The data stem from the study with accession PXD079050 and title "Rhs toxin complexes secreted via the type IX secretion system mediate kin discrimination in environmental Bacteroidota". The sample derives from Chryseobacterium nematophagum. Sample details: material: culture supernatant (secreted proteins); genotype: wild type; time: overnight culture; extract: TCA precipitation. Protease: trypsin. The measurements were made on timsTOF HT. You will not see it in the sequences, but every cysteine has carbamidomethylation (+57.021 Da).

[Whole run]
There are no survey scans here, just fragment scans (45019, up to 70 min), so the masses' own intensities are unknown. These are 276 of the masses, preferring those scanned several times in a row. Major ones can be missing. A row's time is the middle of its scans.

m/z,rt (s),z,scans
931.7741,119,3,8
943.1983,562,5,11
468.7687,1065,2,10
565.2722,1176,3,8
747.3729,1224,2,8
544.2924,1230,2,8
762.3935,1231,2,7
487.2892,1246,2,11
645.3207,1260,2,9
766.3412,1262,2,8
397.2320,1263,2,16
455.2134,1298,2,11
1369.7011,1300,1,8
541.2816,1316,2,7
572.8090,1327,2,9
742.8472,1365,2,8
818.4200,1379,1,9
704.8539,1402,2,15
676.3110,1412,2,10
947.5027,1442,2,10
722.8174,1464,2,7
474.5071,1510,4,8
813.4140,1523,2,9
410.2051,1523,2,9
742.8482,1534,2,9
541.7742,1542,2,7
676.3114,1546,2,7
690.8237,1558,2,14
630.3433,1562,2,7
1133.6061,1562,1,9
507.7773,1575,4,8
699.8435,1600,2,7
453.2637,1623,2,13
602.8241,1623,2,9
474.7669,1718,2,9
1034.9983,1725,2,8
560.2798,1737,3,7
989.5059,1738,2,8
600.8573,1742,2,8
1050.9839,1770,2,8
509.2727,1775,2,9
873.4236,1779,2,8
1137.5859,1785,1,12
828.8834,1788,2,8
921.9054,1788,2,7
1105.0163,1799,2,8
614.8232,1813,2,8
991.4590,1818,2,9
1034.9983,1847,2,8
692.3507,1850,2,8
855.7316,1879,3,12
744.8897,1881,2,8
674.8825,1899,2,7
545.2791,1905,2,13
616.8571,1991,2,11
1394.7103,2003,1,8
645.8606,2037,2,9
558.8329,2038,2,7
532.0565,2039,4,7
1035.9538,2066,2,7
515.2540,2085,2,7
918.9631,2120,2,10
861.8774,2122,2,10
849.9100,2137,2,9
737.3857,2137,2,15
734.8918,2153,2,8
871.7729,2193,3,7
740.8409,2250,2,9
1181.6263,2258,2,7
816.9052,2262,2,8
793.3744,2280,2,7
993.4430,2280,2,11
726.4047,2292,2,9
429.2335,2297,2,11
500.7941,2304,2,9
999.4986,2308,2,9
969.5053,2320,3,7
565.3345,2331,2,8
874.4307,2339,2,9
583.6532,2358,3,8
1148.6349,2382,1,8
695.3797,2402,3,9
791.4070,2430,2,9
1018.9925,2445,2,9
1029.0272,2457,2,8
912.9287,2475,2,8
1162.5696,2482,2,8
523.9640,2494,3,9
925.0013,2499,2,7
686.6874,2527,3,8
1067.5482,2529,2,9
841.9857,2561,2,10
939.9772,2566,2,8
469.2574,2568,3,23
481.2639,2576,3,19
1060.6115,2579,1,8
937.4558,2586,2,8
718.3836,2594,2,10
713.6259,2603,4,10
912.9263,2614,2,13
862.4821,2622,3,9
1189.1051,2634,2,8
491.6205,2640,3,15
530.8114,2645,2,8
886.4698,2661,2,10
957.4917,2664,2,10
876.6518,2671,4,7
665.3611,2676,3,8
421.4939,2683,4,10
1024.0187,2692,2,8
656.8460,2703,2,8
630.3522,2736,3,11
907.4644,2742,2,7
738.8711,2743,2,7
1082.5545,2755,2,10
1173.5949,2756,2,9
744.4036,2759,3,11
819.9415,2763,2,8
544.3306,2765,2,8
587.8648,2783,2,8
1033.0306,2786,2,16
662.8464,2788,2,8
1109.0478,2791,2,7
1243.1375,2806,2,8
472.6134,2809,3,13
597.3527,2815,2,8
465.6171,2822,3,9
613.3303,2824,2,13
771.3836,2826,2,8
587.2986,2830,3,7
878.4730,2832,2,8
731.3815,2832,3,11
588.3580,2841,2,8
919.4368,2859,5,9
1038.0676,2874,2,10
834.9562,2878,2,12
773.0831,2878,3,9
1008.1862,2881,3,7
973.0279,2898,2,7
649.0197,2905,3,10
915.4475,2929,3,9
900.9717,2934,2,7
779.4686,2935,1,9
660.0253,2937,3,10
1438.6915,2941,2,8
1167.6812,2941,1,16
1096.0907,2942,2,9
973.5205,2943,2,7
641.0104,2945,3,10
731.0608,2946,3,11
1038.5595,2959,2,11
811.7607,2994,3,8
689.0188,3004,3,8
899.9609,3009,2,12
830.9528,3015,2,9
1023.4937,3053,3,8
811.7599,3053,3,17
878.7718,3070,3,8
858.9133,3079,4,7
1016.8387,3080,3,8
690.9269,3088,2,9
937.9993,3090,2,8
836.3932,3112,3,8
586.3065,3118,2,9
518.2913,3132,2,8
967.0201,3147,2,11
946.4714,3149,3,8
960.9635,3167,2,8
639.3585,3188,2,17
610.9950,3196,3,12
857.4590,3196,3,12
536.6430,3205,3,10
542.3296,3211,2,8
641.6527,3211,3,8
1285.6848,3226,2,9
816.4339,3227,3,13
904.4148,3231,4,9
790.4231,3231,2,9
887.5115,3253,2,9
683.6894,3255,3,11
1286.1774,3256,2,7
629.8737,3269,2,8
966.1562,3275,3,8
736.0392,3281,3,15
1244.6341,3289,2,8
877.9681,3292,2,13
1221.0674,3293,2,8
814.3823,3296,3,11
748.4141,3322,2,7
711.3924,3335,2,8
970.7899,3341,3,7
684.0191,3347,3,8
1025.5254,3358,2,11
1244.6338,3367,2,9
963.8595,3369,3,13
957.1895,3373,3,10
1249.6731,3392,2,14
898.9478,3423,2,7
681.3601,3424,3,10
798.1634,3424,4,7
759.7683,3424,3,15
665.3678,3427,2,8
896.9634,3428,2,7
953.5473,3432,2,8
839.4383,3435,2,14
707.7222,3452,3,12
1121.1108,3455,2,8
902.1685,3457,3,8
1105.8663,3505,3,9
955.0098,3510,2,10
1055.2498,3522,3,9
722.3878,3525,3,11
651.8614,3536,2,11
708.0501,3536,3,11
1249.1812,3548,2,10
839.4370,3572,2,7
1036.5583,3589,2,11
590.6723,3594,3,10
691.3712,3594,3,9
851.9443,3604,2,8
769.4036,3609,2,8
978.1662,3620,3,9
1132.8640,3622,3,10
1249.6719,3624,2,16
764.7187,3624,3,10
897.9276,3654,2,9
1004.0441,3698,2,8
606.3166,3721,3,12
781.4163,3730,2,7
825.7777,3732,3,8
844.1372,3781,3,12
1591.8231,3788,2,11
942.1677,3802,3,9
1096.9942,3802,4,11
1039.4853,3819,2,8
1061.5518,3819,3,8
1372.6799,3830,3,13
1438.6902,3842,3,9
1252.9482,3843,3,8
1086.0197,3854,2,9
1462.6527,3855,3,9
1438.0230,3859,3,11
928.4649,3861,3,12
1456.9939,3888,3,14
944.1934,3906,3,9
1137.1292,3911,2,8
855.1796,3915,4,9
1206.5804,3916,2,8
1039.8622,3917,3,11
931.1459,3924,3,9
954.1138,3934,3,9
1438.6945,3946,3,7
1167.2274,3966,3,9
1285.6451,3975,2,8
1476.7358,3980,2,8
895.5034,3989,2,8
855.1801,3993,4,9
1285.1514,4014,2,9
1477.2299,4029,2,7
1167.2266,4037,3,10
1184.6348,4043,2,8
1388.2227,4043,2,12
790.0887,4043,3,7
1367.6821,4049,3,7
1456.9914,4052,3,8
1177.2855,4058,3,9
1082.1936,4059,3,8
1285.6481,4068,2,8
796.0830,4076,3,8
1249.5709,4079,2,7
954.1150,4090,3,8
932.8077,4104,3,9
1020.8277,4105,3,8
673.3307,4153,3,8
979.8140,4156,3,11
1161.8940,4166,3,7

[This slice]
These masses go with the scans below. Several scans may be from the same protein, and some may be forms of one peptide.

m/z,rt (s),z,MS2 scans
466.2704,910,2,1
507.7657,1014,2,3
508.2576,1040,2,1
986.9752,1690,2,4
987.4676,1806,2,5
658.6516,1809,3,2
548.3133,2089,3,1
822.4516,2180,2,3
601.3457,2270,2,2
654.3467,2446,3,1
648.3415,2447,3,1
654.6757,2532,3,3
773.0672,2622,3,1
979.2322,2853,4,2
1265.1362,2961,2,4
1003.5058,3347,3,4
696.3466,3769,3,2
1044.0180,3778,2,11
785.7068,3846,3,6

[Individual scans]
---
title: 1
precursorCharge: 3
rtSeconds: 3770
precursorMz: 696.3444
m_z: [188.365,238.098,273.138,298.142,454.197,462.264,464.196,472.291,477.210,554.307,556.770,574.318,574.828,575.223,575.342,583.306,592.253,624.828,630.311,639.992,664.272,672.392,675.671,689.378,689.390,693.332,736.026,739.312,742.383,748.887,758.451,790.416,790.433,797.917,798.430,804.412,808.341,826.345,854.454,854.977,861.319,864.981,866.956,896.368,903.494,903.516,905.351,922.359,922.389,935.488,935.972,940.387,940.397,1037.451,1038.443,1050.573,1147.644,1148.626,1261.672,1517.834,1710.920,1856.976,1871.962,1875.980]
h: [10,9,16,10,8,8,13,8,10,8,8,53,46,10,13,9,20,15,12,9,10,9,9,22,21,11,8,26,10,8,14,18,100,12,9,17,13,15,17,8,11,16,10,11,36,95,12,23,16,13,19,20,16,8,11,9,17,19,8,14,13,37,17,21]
Identified fragments:
  462.264 y4
  575.342 y5
  689.378 y6
  790.433 y7
  903.516 y8
  1050.573 y9
  1147.644 y10
  574.318 y10(2+)
  1261.672 y11
  464.196 b3
  592.253 b4
  739.312 b5
  826.345 b6
  940.397 b7
  1037.451 b8
  575.223 b4-NH3
  808.341 b6-H2O
  922.389 b7-H2O
  273.138 a2
  477.210 QFSN internal
Candidate: NWYQFSNPFLTNLDLSK, 99%
Protein: T9SS C-terminal target domain-containing protein (D1632_04700, A0A3M7LCL1)

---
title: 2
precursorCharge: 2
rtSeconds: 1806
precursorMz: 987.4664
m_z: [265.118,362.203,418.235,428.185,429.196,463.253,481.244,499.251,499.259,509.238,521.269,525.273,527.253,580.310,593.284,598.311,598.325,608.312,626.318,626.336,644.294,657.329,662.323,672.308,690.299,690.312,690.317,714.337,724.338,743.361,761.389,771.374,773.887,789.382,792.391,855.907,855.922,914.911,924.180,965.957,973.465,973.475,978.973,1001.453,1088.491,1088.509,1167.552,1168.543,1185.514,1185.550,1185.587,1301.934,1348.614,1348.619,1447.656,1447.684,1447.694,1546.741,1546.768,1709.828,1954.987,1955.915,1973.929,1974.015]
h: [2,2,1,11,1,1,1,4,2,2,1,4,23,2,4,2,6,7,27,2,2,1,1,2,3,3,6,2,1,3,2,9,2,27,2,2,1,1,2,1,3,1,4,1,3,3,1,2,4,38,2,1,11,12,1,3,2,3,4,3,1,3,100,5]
Identified fragments:
  657.329 y6
  973.465 y10
  1088.491 y11
  1185.550 y12
  593.284 y12(2+)
  1348.614 y13
  1447.684 y14
  724.338 y14(2+)
  1546.741 y15
  773.887 y15(2+)
  1709.828 y16
  265.118 b2
  428.185 b3
  527.253 b4
  626.318 b5
  789.382 b6
  1001.453 b8
  1167.552 y12-H2O
  1168.543 y12-NH3
  509.238 b4-H2O
  608.312 b5-H2O
  771.374 b6-H2O
  499.259 a4
  598.325 a5
  761.389 a6
  1973.929 precursor
  525.273 YYVV internal
Candidate: TYYVVYPN[Deamidated]GTTGHSTNAK, 90%
Protein: T9SS C-terminal target domain-containing protein (D1632_04700, A0A3M7LCL1)

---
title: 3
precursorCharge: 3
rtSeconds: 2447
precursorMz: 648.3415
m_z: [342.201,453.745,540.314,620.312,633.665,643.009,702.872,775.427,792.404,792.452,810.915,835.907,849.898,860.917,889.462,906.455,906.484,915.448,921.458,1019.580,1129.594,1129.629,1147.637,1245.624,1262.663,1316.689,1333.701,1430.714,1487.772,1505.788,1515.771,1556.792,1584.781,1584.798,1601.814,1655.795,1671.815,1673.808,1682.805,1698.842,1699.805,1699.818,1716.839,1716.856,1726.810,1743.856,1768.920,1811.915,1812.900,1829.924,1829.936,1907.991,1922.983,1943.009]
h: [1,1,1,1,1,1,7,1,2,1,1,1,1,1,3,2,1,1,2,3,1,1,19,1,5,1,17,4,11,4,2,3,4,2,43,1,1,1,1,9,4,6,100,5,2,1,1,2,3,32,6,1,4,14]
Identified fragments:
  792.452 y6
  906.484 y7
  453.745 y7(2+)
  1019.580 y8
  1147.637 y9
  1262.663 y10
  1333.701 y11
  702.872 y12(2+)
  1487.772 y13
  1601.814 y14
  1716.839 y15
  1829.924 y16
  342.201 b3
  1768.920 b16
  775.427 y6-NH3
  889.462 y7-NH3
  1129.629 y9-H2O
  1245.624 y10-NH3
  1316.689 y11-NH3
  1584.781 y14-NH3
  792.404 y14-H2O(2+)
  1698.842 y15-H2O
  1699.818 y15-NH3
  1811.915 y16-H2O
  1812.900 y16-NH3
  906.455 y16-H2O(2+)
  1943.009 precursor
Candidate: LLDNT[Dehydrated]AADQLNFSNLRR, 85%
Protein: T9SS C-terminal target domain-containing protein (D1632_04700, A0A3M7LCL1)

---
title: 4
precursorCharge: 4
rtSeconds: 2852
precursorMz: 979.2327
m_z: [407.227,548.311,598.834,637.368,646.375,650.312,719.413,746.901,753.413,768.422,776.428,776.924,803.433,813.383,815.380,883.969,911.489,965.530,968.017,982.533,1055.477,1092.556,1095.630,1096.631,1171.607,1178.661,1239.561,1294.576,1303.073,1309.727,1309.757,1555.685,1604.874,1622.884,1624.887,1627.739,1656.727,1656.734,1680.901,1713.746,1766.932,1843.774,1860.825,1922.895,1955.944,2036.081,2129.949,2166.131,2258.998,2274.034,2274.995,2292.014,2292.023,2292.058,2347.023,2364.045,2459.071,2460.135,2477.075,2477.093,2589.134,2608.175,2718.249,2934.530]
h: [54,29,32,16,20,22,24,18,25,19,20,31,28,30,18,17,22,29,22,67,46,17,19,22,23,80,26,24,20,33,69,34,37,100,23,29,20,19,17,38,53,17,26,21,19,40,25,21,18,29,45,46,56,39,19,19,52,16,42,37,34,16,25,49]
Identified fragments:
  407.227 y3
  650.312 y5
  813.383 y6
  1055.477 y8
  1555.685 y13
  1656.727 y14
  1713.746 y15
  1860.825 y16
  2292.014 y21
  2477.093 y23
  1303.073 y24(2+)
  2718.249 y25
  753.413 b7
  911.489 b9
  982.533 b10
  1095.630 b11
  548.311 b11(2+)
  598.834 b12(2+)
  1309.757 b13
  719.413 b14(2+)
  776.428 b15(2+)
  1622.884 b16
  1766.932 b18
  883.969 b18(2+)
  1843.774 y16-NH3
  2129.949 y19-H2O
  2274.034 y21-H2O
  2274.995 y21-NH3
  2459.071 y23-H2O
  1294.576 y24-NH3(2+)
  1178.661 b12-H2O
  646.375 b13-H2O(2+)
  1604.874 b16-H2O
  803.433 b16-NH3(2+)
  968.017 b20-H2O(2+)
  2036.081 b21-H2O
  1092.556 b22-NH3(2+)
  1171.607 b24-NH3(2+)
  776.924 b15(2+) 13C
  1096.631 b11 13C
Candidate: GRPLTDIGTALTLQNAGSSVTFGTNGNNTNQYNEPYK, 99%
Protein: T9SS C-terminal target domain-containing protein (D1632_04700, A0A3M7LCL1)

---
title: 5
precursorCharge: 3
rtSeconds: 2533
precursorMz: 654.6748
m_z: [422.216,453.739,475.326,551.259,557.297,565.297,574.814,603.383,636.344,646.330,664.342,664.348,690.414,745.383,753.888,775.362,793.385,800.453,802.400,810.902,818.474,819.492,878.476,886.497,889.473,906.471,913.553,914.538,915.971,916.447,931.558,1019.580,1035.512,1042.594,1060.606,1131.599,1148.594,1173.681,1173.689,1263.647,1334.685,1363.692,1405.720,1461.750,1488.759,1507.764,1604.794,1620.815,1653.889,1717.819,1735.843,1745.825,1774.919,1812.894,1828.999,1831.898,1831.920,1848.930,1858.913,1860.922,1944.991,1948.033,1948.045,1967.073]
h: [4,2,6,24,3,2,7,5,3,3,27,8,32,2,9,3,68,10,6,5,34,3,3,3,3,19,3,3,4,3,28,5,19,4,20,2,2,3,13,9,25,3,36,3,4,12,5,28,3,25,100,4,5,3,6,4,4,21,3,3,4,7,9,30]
Against scan 3, the neutral mass is about 19.00 Da heavier. Shared peaks include scan 3's y8. Shifted by that mass: scan 3's y14 to 1620.815, y15 to 1735.843, y16 to 1848.930.
Identified fragments:
  1019.580 y8
  574.814 y9(2+)
  1263.647 y10
  1334.685 y11
  1405.720 y12
  753.888 y13(2+)
  1620.815 y14
  810.902 y14(2+)
  1735.843 y15
  1848.930 y16
  557.297 b5
  889.473 y7-NH3
  1131.599 y9-NH3
  1488.759 y13-H2O
  745.383 y13-NH3(2+)
  802.400 y14-NH3(2+)
  1717.819 y15-H2O
  1831.898 y16-NH3
  915.971 y16-H2O(2+)
  916.447 y16-NH3(2+)
Candidate: LLDNTAADQ[Deamidated]LNFSNLRR, 95%
Protein: T9SS C-terminal target domain-containing protein (D1632_04700, A0A3M7LCL1)

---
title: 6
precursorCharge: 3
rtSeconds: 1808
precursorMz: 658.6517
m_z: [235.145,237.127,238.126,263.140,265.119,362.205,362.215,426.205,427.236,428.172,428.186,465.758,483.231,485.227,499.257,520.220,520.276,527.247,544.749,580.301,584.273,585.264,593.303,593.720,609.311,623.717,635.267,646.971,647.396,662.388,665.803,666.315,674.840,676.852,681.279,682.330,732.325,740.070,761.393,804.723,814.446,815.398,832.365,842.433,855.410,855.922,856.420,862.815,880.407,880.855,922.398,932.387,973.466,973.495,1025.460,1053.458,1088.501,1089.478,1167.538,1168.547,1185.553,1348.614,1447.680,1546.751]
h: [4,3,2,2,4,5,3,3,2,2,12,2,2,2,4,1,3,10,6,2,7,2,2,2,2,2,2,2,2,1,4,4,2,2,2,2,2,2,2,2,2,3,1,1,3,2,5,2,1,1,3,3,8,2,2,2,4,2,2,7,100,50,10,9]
Same neutral mass as scan 2, in a different charge state and at about the same time. Recurring here: that scan's b3, b4, y10, y11, y12, y13, y14 and y15.
Identified fragments:
  520.276 y5
  815.398 y8
  973.466 y10
  1088.501 y11
  544.749 y11(2+)
  1185.553 y12
  1348.614 y13
  1447.680 y14
  1546.751 y15
  855.410 y16(2+)
  265.119 b2
  428.186 b3
  527.247 b4
  1167.538 y12-H2O
  584.273 y12-H2O(2+)
  665.803 y13-H2O(2+)
  237.127 a2
  499.257 a4
  235.145 YV-CO internal
  263.140 YV internal
  362.205 YVV internal
  426.205 YYV internal
Candidate: TYYVVYPN[Deamidated]GTTGHSTNAK, 99%
Protein: T9SS C-terminal target domain-containing protein (D1632_04700, A0A3M7LCL1)

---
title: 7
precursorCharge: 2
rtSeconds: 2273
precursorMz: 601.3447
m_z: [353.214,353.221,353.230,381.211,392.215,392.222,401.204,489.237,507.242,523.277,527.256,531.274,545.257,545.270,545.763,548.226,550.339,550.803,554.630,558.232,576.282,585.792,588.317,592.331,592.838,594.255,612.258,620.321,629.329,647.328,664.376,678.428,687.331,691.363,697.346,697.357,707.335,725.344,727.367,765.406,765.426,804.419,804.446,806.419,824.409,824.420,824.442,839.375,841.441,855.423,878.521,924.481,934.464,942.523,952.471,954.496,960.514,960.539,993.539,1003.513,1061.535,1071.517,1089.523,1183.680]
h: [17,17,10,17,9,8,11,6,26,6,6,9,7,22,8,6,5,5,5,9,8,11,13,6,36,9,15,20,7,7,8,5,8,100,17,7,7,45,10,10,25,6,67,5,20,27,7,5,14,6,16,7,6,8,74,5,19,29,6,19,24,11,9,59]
Identified fragments:
  392.215 y4
  507.242 y5
  620.321 y6
  691.363 y7
  804.446 y8
  960.539 y10
  489.237 y5-H2O
  942.523 y10-H2O
  381.211 b4-NH3
  678.428 b7-NH3
  401.204 ALDT internal
Candidate: QIGVIALDTSGK, 99%
Protein: T9SS C-terminal target domain-containing protein (D1632_04700, A0A3M7LCL1)

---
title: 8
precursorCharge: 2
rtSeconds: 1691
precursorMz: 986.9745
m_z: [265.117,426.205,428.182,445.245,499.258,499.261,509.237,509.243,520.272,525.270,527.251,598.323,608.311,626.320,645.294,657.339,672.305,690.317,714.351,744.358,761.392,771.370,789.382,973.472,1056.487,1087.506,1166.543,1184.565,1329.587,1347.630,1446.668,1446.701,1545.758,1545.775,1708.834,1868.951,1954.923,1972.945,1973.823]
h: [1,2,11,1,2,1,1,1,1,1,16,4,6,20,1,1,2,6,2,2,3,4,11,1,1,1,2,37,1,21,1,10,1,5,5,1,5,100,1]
Compared with scan 2, the neutral mass is about 0.98 Da lighter. Recurring here: that scan's b2, b3, b4, b5, b6, y6 and y10. Moved by the same mass: that scan's y11 to 1087.506, y12 to 1184.565, y13 to 1347.630, y14 to 1446.701, y15 to 1545.758.
Identified fragments:
  520.272 y5
  657.339 y6
  714.351 y7
  973.472 y10
  1087.506 y11
  1184.565 y12
  1347.630 y13
  1446.701 y14
  1545.758 y15
  1708.834 y16
  265.117 b2
  428.182 b3
  527.251 b4
  626.320 b5
  789.382 b6
  1166.543 y12-H2O
  509.237 b4-H2O
  608.311 b5-H2O
  771.370 b6-H2O
  499.258 a4
  598.323 a5
  761.392 a6
  1972.945 precursor
  426.205 YYV internal
  525.270 YYVV internal
Candidate: TYYVVYPNGTTGHSTNAK, 99%
Protein: T9SS C-terminal target domain-containing protein (D1632_04700, A0A3M7LCL1)

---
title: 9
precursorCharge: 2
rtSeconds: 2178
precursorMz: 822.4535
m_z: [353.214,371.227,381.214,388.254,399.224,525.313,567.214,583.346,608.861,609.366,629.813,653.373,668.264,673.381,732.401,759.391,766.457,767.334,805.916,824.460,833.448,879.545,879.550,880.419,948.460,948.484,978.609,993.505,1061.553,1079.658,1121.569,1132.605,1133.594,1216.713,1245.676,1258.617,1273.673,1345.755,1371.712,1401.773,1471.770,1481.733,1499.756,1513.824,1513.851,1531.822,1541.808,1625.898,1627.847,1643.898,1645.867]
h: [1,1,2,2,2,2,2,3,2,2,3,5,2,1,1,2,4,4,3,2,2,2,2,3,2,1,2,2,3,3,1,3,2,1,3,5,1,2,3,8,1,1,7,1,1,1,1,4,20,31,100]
Identified fragments:
  732.401 y7
  833.448 y8
  948.484 y9
  1061.553 y10
  1132.605 y11
  1245.676 y12
  1401.773 y14
  399.224 b4
  583.346 b6
  381.214 b4-H2O
  371.227 a4
  1643.898 precursor
Candidate: Q[Deamidated]IGVIALDTSGKEVGR, 85%
Protein: T9SS C-terminal target domain-containing protein (D1632_04700, A0A3M7LCL1)

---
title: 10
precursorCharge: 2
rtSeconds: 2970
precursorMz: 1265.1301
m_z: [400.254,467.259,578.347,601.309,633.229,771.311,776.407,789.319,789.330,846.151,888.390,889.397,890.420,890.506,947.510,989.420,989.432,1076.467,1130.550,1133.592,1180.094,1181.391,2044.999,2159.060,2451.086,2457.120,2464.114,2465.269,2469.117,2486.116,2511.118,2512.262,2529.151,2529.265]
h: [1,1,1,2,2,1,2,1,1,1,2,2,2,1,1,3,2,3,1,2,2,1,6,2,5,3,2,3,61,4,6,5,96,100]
Identified fragments:
  890.506 y8
  947.510 y9
  2044.999 y20
  2159.060 y21
  1130.550 y22(2+)
  1180.094 y23(2+)
  467.259 b5-H2O
  2529.265 precursor
Candidate: LGVTNPGTAYYM[Oxidation]LGGAGLDVTSVTR, 90%
Protein: T9SS C-terminal target domain-containing protein (D1632_04700, A0A3M7LCL1)

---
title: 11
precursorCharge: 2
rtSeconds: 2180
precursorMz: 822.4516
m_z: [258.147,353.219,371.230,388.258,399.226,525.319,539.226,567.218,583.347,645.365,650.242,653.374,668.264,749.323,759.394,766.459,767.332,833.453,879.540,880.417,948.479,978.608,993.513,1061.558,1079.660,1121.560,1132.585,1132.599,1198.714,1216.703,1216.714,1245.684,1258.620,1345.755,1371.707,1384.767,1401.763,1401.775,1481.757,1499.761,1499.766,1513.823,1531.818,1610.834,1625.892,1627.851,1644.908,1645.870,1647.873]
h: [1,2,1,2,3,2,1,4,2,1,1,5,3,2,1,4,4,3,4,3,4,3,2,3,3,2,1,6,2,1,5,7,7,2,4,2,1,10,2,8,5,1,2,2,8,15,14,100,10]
Same precursor as scan 9 and at about the same time. Recurring here: that scan's b4, b6, y8, y9, y10, y11, y12 and y14.
Identified fragments:
  645.365 y6
  833.453 y8
  948.479 y9
  1061.558 y10
  1132.599 y11
  1245.684 y12
  1401.775 y14
  399.226 b4
  583.347 b6
  371.230 a4
Candidate: Q[Deamidated]IGVIALDTSGKEVGR, 85%
Protein: T9SS C-terminal target domain-containing protein (D1632_04700, A0A3M7LCL1)

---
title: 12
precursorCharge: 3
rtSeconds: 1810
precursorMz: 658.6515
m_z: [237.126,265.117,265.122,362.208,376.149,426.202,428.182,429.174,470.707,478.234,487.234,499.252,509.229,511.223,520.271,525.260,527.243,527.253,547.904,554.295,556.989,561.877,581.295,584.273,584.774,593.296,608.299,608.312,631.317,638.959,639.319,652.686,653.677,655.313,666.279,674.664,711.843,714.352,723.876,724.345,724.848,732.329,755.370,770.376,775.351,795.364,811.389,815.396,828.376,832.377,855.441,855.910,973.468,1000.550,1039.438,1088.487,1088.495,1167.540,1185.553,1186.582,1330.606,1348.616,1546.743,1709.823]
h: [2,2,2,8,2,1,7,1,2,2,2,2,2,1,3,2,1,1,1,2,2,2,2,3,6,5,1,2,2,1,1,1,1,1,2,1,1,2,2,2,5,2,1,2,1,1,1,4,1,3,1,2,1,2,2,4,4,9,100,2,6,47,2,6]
Same precursor as scan 6 and at about the same time. The peaks in common include scan 6's b4, y5, y8, y10, y11, y12, y13 and y15.
Identified fragments:
  520.271 y5
  714.352 y7
  815.396 y8
  973.468 y10
  487.234 y10(2+)
  1088.495 y11
  1185.553 y12
  1348.616 y13
  724.345 y14(2+)
  1546.743 y15
  1709.823 y16
  265.117 b2
  428.182 b3
  527.253 b4
  639.319 y6-H2O
  478.234 y10-H2O(2+)
  1167.540 y12-H2O
  584.273 y12-H2O(2+)
  584.774 y12-NH3(2+)
  1330.606 y13-H2O
  608.312 b5-H2O
  237.126 a2
  499.252 a4
  362.208 YVV internal
  376.149 YPN[Deamidated] internal
  426.202 YYV internal
Candidate: TYYVVYPN[Deamidated]GTTGHSTNAK, 99%
Protein: T9SS C-terminal target domain-containing protein (D1632_04700, A0A3M7LCL1)

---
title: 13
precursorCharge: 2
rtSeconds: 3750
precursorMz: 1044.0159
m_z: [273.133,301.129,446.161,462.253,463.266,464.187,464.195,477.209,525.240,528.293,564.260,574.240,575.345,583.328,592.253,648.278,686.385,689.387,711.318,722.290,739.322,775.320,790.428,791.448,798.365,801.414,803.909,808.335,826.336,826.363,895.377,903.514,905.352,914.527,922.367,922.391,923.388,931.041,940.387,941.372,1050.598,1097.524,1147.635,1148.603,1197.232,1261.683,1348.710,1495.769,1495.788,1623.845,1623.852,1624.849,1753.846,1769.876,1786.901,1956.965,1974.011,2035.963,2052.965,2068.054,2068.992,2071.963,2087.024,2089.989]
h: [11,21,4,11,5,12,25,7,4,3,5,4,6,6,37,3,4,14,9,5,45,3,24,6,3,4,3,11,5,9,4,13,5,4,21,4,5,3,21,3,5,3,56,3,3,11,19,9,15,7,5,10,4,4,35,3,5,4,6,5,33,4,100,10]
Same neutral mass as scan 1, in a different charge state and at about the same time. The peaks in common include scan 1's b7, y4, y5, y6, y7, y8, y10 and y11.
Identified fragments:
  462.253 y4
  575.345 y5
  689.387 y6
  790.428 y7
  903.514 y8
  1050.598 y9
  1147.635 y10
  1261.683 y11
  1348.710 y12
  1495.788 y13
  1623.845 y14
  1786.901 y15
  301.129 b2
  464.195 b3
  592.253 b4
  739.322 b5
  826.363 b6
  940.387 b7
  803.909 y14-NH3(2+)
  1769.876 y15-NH3
  574.240 b4-H2O
  722.290 b5-NH3
  808.335 b6-H2O
  922.391 b7-H2O
  273.133 a2
  564.260 a4
  798.365 a6
  2087.024 precursor
  477.209 QFSN internal
  686.385 PFLTNL internal
  1624.849 y14 13C
Candidate: NWYQFSNPFLTNLDLSK, 99%
Protein: T9SS C-terminal target domain-containing protein (D1632_04700, A0A3M7LCL1)

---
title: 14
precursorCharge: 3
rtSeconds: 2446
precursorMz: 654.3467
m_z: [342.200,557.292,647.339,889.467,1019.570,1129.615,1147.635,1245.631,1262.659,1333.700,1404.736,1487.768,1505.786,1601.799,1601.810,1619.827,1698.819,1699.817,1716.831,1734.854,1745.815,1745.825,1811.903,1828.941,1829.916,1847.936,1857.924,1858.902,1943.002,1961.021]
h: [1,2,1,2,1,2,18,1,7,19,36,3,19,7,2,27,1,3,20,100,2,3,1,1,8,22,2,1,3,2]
Relative to scan 5, this peptide measures about 0.98 Da lighter. Shared peaks include scan 5's b5 and y8. Moved by the same mass: scan 5's y10 to 1262.659, y11 to 1333.700, y12 to 1404.736, y14 to 1619.827, y15 to 1734.854.
Identified fragments:
  1019.570 y8
  1147.635 y9
  1262.659 y10
  1333.700 y11
  1404.736 y12
  1505.786 y13
  1619.827 y14
  1734.854 y15
  1847.936 y16
  342.200 b3
  557.292 b5
  889.467 y7-NH3
  1129.615 y9-H2O
  1245.631 y10-NH3
  1487.768 y13-H2O
  1601.810 y14-H2O
  1716.831 y15-H2O
  1829.916 y16-H2O
  1961.021 precursor
Candidate: LLDNTAADQLNFSNLRR, 99%
Protein: T9SS C-terminal target domain-containing protein (D1632_04700, A0A3M7LCL1)

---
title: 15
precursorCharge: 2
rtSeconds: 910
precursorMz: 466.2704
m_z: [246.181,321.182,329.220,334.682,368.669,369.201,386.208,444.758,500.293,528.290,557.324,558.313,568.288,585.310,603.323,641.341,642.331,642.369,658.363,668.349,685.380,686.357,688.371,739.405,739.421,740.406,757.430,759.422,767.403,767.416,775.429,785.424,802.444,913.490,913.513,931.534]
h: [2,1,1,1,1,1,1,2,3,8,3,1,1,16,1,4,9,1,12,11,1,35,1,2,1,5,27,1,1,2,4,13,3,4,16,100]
Identified fragments:
  246.181 y2
  775.429 y9
  528.290 b6
  585.310 b7
  686.357 b8
  785.424 b9
  329.220 y3-H2O
  568.288 b7-NH3
  668.349 b8-H2O
  767.416 b9-H2O
  500.293 a6
  658.363 a8
  757.430 a9
  931.534 precursor
Candidate: RGATAAGTVK, 99%
Protein: T9SS C-terminal target domain-containing protein (D1632_04700, A0A3M7LCL1)

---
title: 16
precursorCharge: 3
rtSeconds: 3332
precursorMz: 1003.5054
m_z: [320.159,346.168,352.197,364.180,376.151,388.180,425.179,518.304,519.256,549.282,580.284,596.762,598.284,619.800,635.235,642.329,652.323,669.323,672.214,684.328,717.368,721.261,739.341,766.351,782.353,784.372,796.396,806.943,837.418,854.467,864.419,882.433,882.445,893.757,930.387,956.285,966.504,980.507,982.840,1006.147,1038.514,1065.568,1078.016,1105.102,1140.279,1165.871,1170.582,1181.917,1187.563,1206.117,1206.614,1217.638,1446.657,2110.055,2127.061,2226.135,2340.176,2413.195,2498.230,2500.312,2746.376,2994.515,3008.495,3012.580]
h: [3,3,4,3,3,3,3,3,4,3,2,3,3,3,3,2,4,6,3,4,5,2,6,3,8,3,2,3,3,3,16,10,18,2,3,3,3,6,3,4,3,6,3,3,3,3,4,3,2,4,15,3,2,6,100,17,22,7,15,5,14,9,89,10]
Identified fragments:
  2127.061 y19
  2226.135 y20
  2340.176 y21
  1170.582 y21(2+)
  1206.117 y22(2+)
  2498.230 y23
  882.445 y24(3+)
  2746.376 y25
  364.180 b3
  598.284 b5
  669.323 b6
  882.433 b8
  2110.055 y19-NH3
  580.284 b5-H2O
  766.351 b7-NH3
  864.419 b8-H2O
  3008.495 precursor
  320.159 TFA internal
Candidate: YVTFSANVPTGDVDYLM[Oxidation]VRPMGTFAIK, 65%; or YVTFSANVPTGDVDYLMVRPM[Oxidation]GTFAIK, 25%
Protein: T9SS C-terminal target domain-containing protein (D1632_04700, A0A3M7LCL1)

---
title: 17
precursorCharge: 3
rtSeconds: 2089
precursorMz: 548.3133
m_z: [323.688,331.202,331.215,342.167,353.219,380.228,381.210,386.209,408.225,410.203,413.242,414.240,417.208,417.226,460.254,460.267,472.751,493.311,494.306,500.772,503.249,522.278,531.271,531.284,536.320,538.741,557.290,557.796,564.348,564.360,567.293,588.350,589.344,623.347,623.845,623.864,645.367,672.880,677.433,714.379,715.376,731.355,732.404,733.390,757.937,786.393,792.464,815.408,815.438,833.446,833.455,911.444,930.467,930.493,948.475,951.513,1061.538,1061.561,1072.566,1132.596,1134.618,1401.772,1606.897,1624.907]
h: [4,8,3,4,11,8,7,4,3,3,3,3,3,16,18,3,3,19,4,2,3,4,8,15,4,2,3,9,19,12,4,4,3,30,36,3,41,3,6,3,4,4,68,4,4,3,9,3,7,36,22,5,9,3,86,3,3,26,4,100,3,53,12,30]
Relative to scan 11, the neutral mass is about 0.97 Da lighter. Shared peaks include scan 11's y6, y8, y9, y10, y11 and y14.
Identified fragments:
  331.215 y3
  460.254 y4
  588.350 y5
  645.367 y6
  732.404 y7
  833.446 y8
  417.226 y8(2+)
  948.475 y9
  1061.561 y10
  531.284 y10(2+)
  1132.596 y11
  623.347 y12(2+)
  672.880 y13(2+)
  1401.772 y14
  757.937 y15(2+)
  714.379 y7-H2O
  715.376 y7-NH3
  815.438 y8-H2O
  408.225 y8-H2O(2+)
  930.467 y9-H2O
  522.278 y10-H2O(2+)
  557.796 y11-H2O(2+)
  380.228 b4-H2O
  381.210 b4-NH3
  493.311 b5-H2O
  494.306 b5-NH3
  564.348 b6-H2O
  677.433 b7-H2O
  792.464 b8-H2O
  413.242 IALD internal
  623.845 y12(2+) 13C
Candidate: QIGVIALDTSGKEVGR, 99%
Protein: T9SS C-terminal target domain-containing protein (D1632_04700, A0A3M7LCL1)

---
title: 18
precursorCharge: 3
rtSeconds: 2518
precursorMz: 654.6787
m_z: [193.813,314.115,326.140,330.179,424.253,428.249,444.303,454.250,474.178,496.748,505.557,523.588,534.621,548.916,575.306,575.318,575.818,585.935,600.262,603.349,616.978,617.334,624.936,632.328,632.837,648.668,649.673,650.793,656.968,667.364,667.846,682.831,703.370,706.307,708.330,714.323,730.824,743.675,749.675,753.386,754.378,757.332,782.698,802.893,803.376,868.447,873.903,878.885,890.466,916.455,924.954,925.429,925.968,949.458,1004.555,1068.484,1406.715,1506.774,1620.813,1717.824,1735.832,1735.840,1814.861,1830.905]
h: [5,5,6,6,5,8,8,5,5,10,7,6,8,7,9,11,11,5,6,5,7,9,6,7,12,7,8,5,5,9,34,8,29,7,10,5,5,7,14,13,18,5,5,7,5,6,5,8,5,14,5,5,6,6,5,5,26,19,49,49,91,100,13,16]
Against scan 14, this peptide measures about 1.00 Da heavier. Moved by the same mass: scan 14's y13 to 1506.774, y14 to 1620.813, y15 to 1735.832.
Identified fragments:
  444.303 y3
  454.250 y7(2+)
  632.328 y10(2+)
  667.846 y11(2+)
  703.370 y12(2+)
  1506.774 y13
  1620.813 y14
  1735.832 y15
  924.954 y16(2+)
  616.978 y16(3+)
  1717.824 y15-H2O
  1830.905 y16-H2O
  916.455 y16-NH3(2+)
  925.429 b9-NH3
  648.668 precursor-H2O(3+)
Candidate: LLDNTAADQLNFSN[Deamidated]LRR, 65%; or LLDNTAADQLN[Deamidated]FSNLRR, 20%; or LLDNTAADQ[Deamidated]LNFSNLRR, 10%
Protein: T9SS C-terminal target domain-containing protein (D1632_04700, A0A3M7LCL1)

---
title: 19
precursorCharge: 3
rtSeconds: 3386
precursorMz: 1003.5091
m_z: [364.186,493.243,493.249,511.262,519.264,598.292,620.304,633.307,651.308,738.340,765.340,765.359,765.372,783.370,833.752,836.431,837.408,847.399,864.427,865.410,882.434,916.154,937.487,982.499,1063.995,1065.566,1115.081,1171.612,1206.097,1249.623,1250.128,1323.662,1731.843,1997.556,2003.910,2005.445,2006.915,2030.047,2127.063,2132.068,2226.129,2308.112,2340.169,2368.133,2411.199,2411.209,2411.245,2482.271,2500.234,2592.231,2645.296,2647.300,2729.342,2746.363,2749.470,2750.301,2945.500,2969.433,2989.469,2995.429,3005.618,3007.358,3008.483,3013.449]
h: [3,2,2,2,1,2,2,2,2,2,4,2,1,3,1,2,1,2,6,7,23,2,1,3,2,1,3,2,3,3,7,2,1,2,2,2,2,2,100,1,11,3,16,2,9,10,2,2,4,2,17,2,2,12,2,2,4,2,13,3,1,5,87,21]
Identified fragments:
  2127.063 y19
  2226.129 y20
  2340.169 y21
  2411.209 y22
  1206.097 y22(2+)
  1249.623 y23(2+)
  2645.296 y24
  2746.363 y25
  364.186 b3
  511.262 b4
  598.292 b5
  783.370 b7
  882.434 b8
  2729.342 y25-NH3
  493.243 b4-H2O
  651.308 b6-H2O
  765.359 b7-H2O
  864.427 b8-H2O
  865.410 b8-NH3
  3008.483 precursor
  1250.128 y23(2+) 13C
Candidate: YVTFSANVPTGDVDYLM[Oxidation]VRPMGTFAIK, 60%; or YVTFSANVPTGDVDYLMVRPM[Oxidation]GTFAIK, 30%
Protein: T9SS C-terminal target domain-containing protein (D1632_04700, A0A3M7LCL1)

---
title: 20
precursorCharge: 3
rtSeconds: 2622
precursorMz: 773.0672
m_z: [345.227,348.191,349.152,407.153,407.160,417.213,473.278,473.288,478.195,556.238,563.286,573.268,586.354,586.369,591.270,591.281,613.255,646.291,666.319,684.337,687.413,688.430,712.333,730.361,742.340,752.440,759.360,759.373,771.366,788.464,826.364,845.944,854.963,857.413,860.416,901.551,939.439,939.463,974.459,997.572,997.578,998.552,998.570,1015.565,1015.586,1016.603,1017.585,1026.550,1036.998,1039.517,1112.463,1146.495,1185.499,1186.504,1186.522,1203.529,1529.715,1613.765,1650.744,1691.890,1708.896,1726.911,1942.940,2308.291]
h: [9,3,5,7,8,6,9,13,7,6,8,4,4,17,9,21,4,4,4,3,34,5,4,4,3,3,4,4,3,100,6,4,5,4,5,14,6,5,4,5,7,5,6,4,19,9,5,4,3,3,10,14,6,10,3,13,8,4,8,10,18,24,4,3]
Identified fragments:
  345.227 y3
  473.278 y4
  586.369 y5
  687.413 y6
  788.464 y7
  901.551 y8
  1015.586 y9
  586.354 y11(2+)
  1726.911 y17
  348.191 b3
  591.281 b5
  759.373 b7
  860.416 b8
  974.459 b9
  1146.495 b11
  1203.529 b12
  1529.715 b15
  997.578 y9-H2O
  998.570 y9-NH3
  1708.896 y17-H2O
  854.963 y17-H2O(2+)
  573.268 b5-H2O
  742.340 b7-NH3
  1185.499 b12-H2O
  1186.504 b12-NH3
  1613.765 b16-NH3
  563.286 a5
  349.152 AYN internal
  407.160 YNE internal
  478.195 AYNE internal
  556.238 PATNGD internal
Candidate: IAYNEPATNGDGVNLTTIQGIR, 99%
Protein: T9SS C-terminal target domain-containing protein (D1632_04700, A0A3M7LCL1)

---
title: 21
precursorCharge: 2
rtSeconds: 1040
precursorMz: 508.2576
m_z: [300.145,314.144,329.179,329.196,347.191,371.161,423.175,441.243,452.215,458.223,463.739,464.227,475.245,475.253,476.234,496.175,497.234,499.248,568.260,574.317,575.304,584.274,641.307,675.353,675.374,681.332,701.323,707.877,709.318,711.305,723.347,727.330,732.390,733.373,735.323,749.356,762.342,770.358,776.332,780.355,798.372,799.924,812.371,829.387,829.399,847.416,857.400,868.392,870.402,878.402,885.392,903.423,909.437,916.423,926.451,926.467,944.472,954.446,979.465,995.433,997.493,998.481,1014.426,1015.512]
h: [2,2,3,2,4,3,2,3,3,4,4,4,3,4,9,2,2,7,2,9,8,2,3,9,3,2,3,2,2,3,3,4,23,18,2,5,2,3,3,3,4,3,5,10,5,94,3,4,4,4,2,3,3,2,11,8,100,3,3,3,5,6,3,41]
Identified fragments:
  347.191 y3
  475.253 y4
  574.317 y5
  675.374 y6
  732.390 y7
  847.416 y8
  944.472 y9
  798.372 b8
  329.179 y3-H2O
  458.223 y4-NH3
  829.399 y8-H2O
  926.451 y9-H2O
  463.739 y9-H2O(2+)
  464.227 y9-NH3(2+)
  780.355 b8-H2O
  499.248 precursor-H2O(2+)
  1015.512 precursor
Candidate: APN[Deamidated]GTVQEAK, 98%
Protein: T9SS C-terminal target domain-containing protein (D1632_04700, A0A3M7LCL1)

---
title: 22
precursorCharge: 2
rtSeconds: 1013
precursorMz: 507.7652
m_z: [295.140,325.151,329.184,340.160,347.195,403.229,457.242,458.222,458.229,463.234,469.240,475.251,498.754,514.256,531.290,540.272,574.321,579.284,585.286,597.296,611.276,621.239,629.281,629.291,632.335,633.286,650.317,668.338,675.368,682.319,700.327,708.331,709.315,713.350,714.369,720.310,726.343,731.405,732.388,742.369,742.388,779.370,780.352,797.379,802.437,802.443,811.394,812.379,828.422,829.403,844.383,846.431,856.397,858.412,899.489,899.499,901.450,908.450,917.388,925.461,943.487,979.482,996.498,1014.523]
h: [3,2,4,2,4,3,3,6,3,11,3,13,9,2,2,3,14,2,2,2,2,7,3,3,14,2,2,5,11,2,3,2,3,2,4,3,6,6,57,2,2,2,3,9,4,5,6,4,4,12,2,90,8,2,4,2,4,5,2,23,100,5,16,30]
Compared with scan 21, the neutral mass is about 0.98 Da lighter. The peaks in common include scan 21's y3, y4, y5, y6 and y7. Shifted by that mass: scan 21's b8 to 797.379, y8 to 846.431, y9 to 943.487.
Identified fragments:
  347.195 y3
  475.251 y4
  574.321 y5
  675.368 y6
  732.388 y7
  846.431 y8
  943.487 y9
  340.160 b4
  540.272 b6
  668.338 b7
  797.379 b8
  329.184 y3-H2O
  457.242 y4-H2O
  458.222 y4-NH3
  828.422 y8-H2O
  829.403 y8-NH3
  779.370 b8-H2O
  780.352 b8-NH3
  498.754 precursor-H2O(2+)
  1014.523 precursor
  469.240 PNGTV internal
  597.296 PNGTVQ internal
Candidate: APNGTVQEAK, 99%
Protein: T9SS C-terminal target domain-containing protein (D1632_04700, A0A3M7LCL1)

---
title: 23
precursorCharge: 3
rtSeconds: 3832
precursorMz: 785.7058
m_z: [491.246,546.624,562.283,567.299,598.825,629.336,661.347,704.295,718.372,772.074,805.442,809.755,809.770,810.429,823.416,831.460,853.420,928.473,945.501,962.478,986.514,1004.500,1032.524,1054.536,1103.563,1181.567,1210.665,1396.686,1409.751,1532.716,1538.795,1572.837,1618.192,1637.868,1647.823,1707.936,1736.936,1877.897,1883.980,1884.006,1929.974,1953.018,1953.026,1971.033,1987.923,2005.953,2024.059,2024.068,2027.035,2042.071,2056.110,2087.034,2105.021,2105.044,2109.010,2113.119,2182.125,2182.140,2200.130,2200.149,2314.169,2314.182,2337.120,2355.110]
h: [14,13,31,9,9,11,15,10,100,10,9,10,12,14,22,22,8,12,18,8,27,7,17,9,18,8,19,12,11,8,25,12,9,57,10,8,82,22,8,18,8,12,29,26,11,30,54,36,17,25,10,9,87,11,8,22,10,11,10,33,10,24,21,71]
Identified fragments:
  823.416 y7
  1877.897 y18
  2005.953 y19
  2105.021 y20
  1532.716 b15
  2355.110 precursor
Candidate: SYVQDNFHIAAGGTAWQGTFGK, 60%
Protein: T9SS C-terminal target domain-containing protein (D1632_04700, A0A3M7LCL1), if the peptide is right

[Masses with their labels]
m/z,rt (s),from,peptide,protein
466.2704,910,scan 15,RGATAAGTVK,T9SS C-terminal target domain-containing protein (A0A3M7LCL1)
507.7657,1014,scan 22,APNGTVQEAK,T9SS C-terminal target domain-containing protein (A0A3M7LCL1)
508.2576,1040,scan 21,APN[Deamidated]GTVQEAK,T9SS C-terminal target domain-containing protein (A0A3M7LCL1)
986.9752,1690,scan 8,TYYVVYPNGTTGHSTNAK,T9SS C-terminal target domain-containing protein (A0A3M7LCL1)
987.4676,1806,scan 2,TYYVVYPN[Deamidated]GTTGHSTNAK,T9SS C-terminal target domain-containing protein (A0A3M7LCL1)
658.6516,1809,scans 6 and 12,TYYVVYPN[Deamidated]GTTGHSTNAK,T9SS C-terminal target domain-containing protein (A0A3M7LCL1)
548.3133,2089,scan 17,QIGVIALDTSGKEVGR,T9SS C-terminal target domain-containing protein (A0A3M7LCL1)
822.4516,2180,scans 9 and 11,Q[Deamidated]IGVIALDTSGKEVGR,T9SS C-terminal target domain-containing protein (A0A3M7LCL1)
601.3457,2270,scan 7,QIGVIALDTSGK,T9SS C-terminal target domain-containing protein (A0A3M7LCL1)
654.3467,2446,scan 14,LLDNTAADQLNFSNLRR,T9SS C-terminal target domain-containing protein (A0A3M7LCL1)
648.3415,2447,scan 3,LLDNT[Dehydrated]AADQLNFSNLRR,T9SS C-terminal target domain-containing protein (A0A3M7LCL1)
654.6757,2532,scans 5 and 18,LLDNTAADQ[Deamidated]LNFSNLRR,T9SS C-terminal target domain-containing protein (A0A3M7LCL1)
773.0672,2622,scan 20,IAYNEPATNGDGVNLTTIQGIR,T9SS C-terminal target domain-containing protein (A0A3M7LCL1)
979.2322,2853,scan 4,GRPLTDIGTALTLQNAGSSVTFGTNGNNTNQYNEPYK,T9SS C-terminal target domain-containing protein (A0A3M7LCL1)
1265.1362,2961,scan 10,LGVTNPGTAYYM[Oxidation]LGGAGLDVTSVTR,T9SS C-terminal target domain-containing protein (A0A3M7LCL1)
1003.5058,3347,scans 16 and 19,YVTFSANVPTGDVDYLM[Oxidation]VRPMGTFAIK (site uncertain),T9SS C-terminal target domain-containing protein (A0A3M7LCL1)
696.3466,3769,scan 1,NWYQFSNPFLTNLDLSK,T9SS C-terminal target domain-containing protein (A0A3M7LCL1)
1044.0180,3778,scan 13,NWYQFSNPFLTNLDLSK,T9SS C-terminal target domain-containing protein (A0A3M7LCL1)
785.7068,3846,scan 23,SYVQDNFHIAAGGTAWQGTFGK (uncertain),"T9SS C-terminal target domain-containing protein (A0A3M7LCL1), if the peptide is right"

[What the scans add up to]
- Scans 1, 2, 3, 4, 5, 6, 7, 8, 9, 10, 11, 12, 13, 14, 15, 16, 17, 18, 19, 20, 21 and 22: 11 peptides of T9SS C-terminal target domain-containing protein (D1632_04700, A0A3M7LCL1). These scans cover residues 196-220, 224-260, 283-321, 341-384, 402-445 and 533-542 of its 653 residues. Scan 23 may belong here too.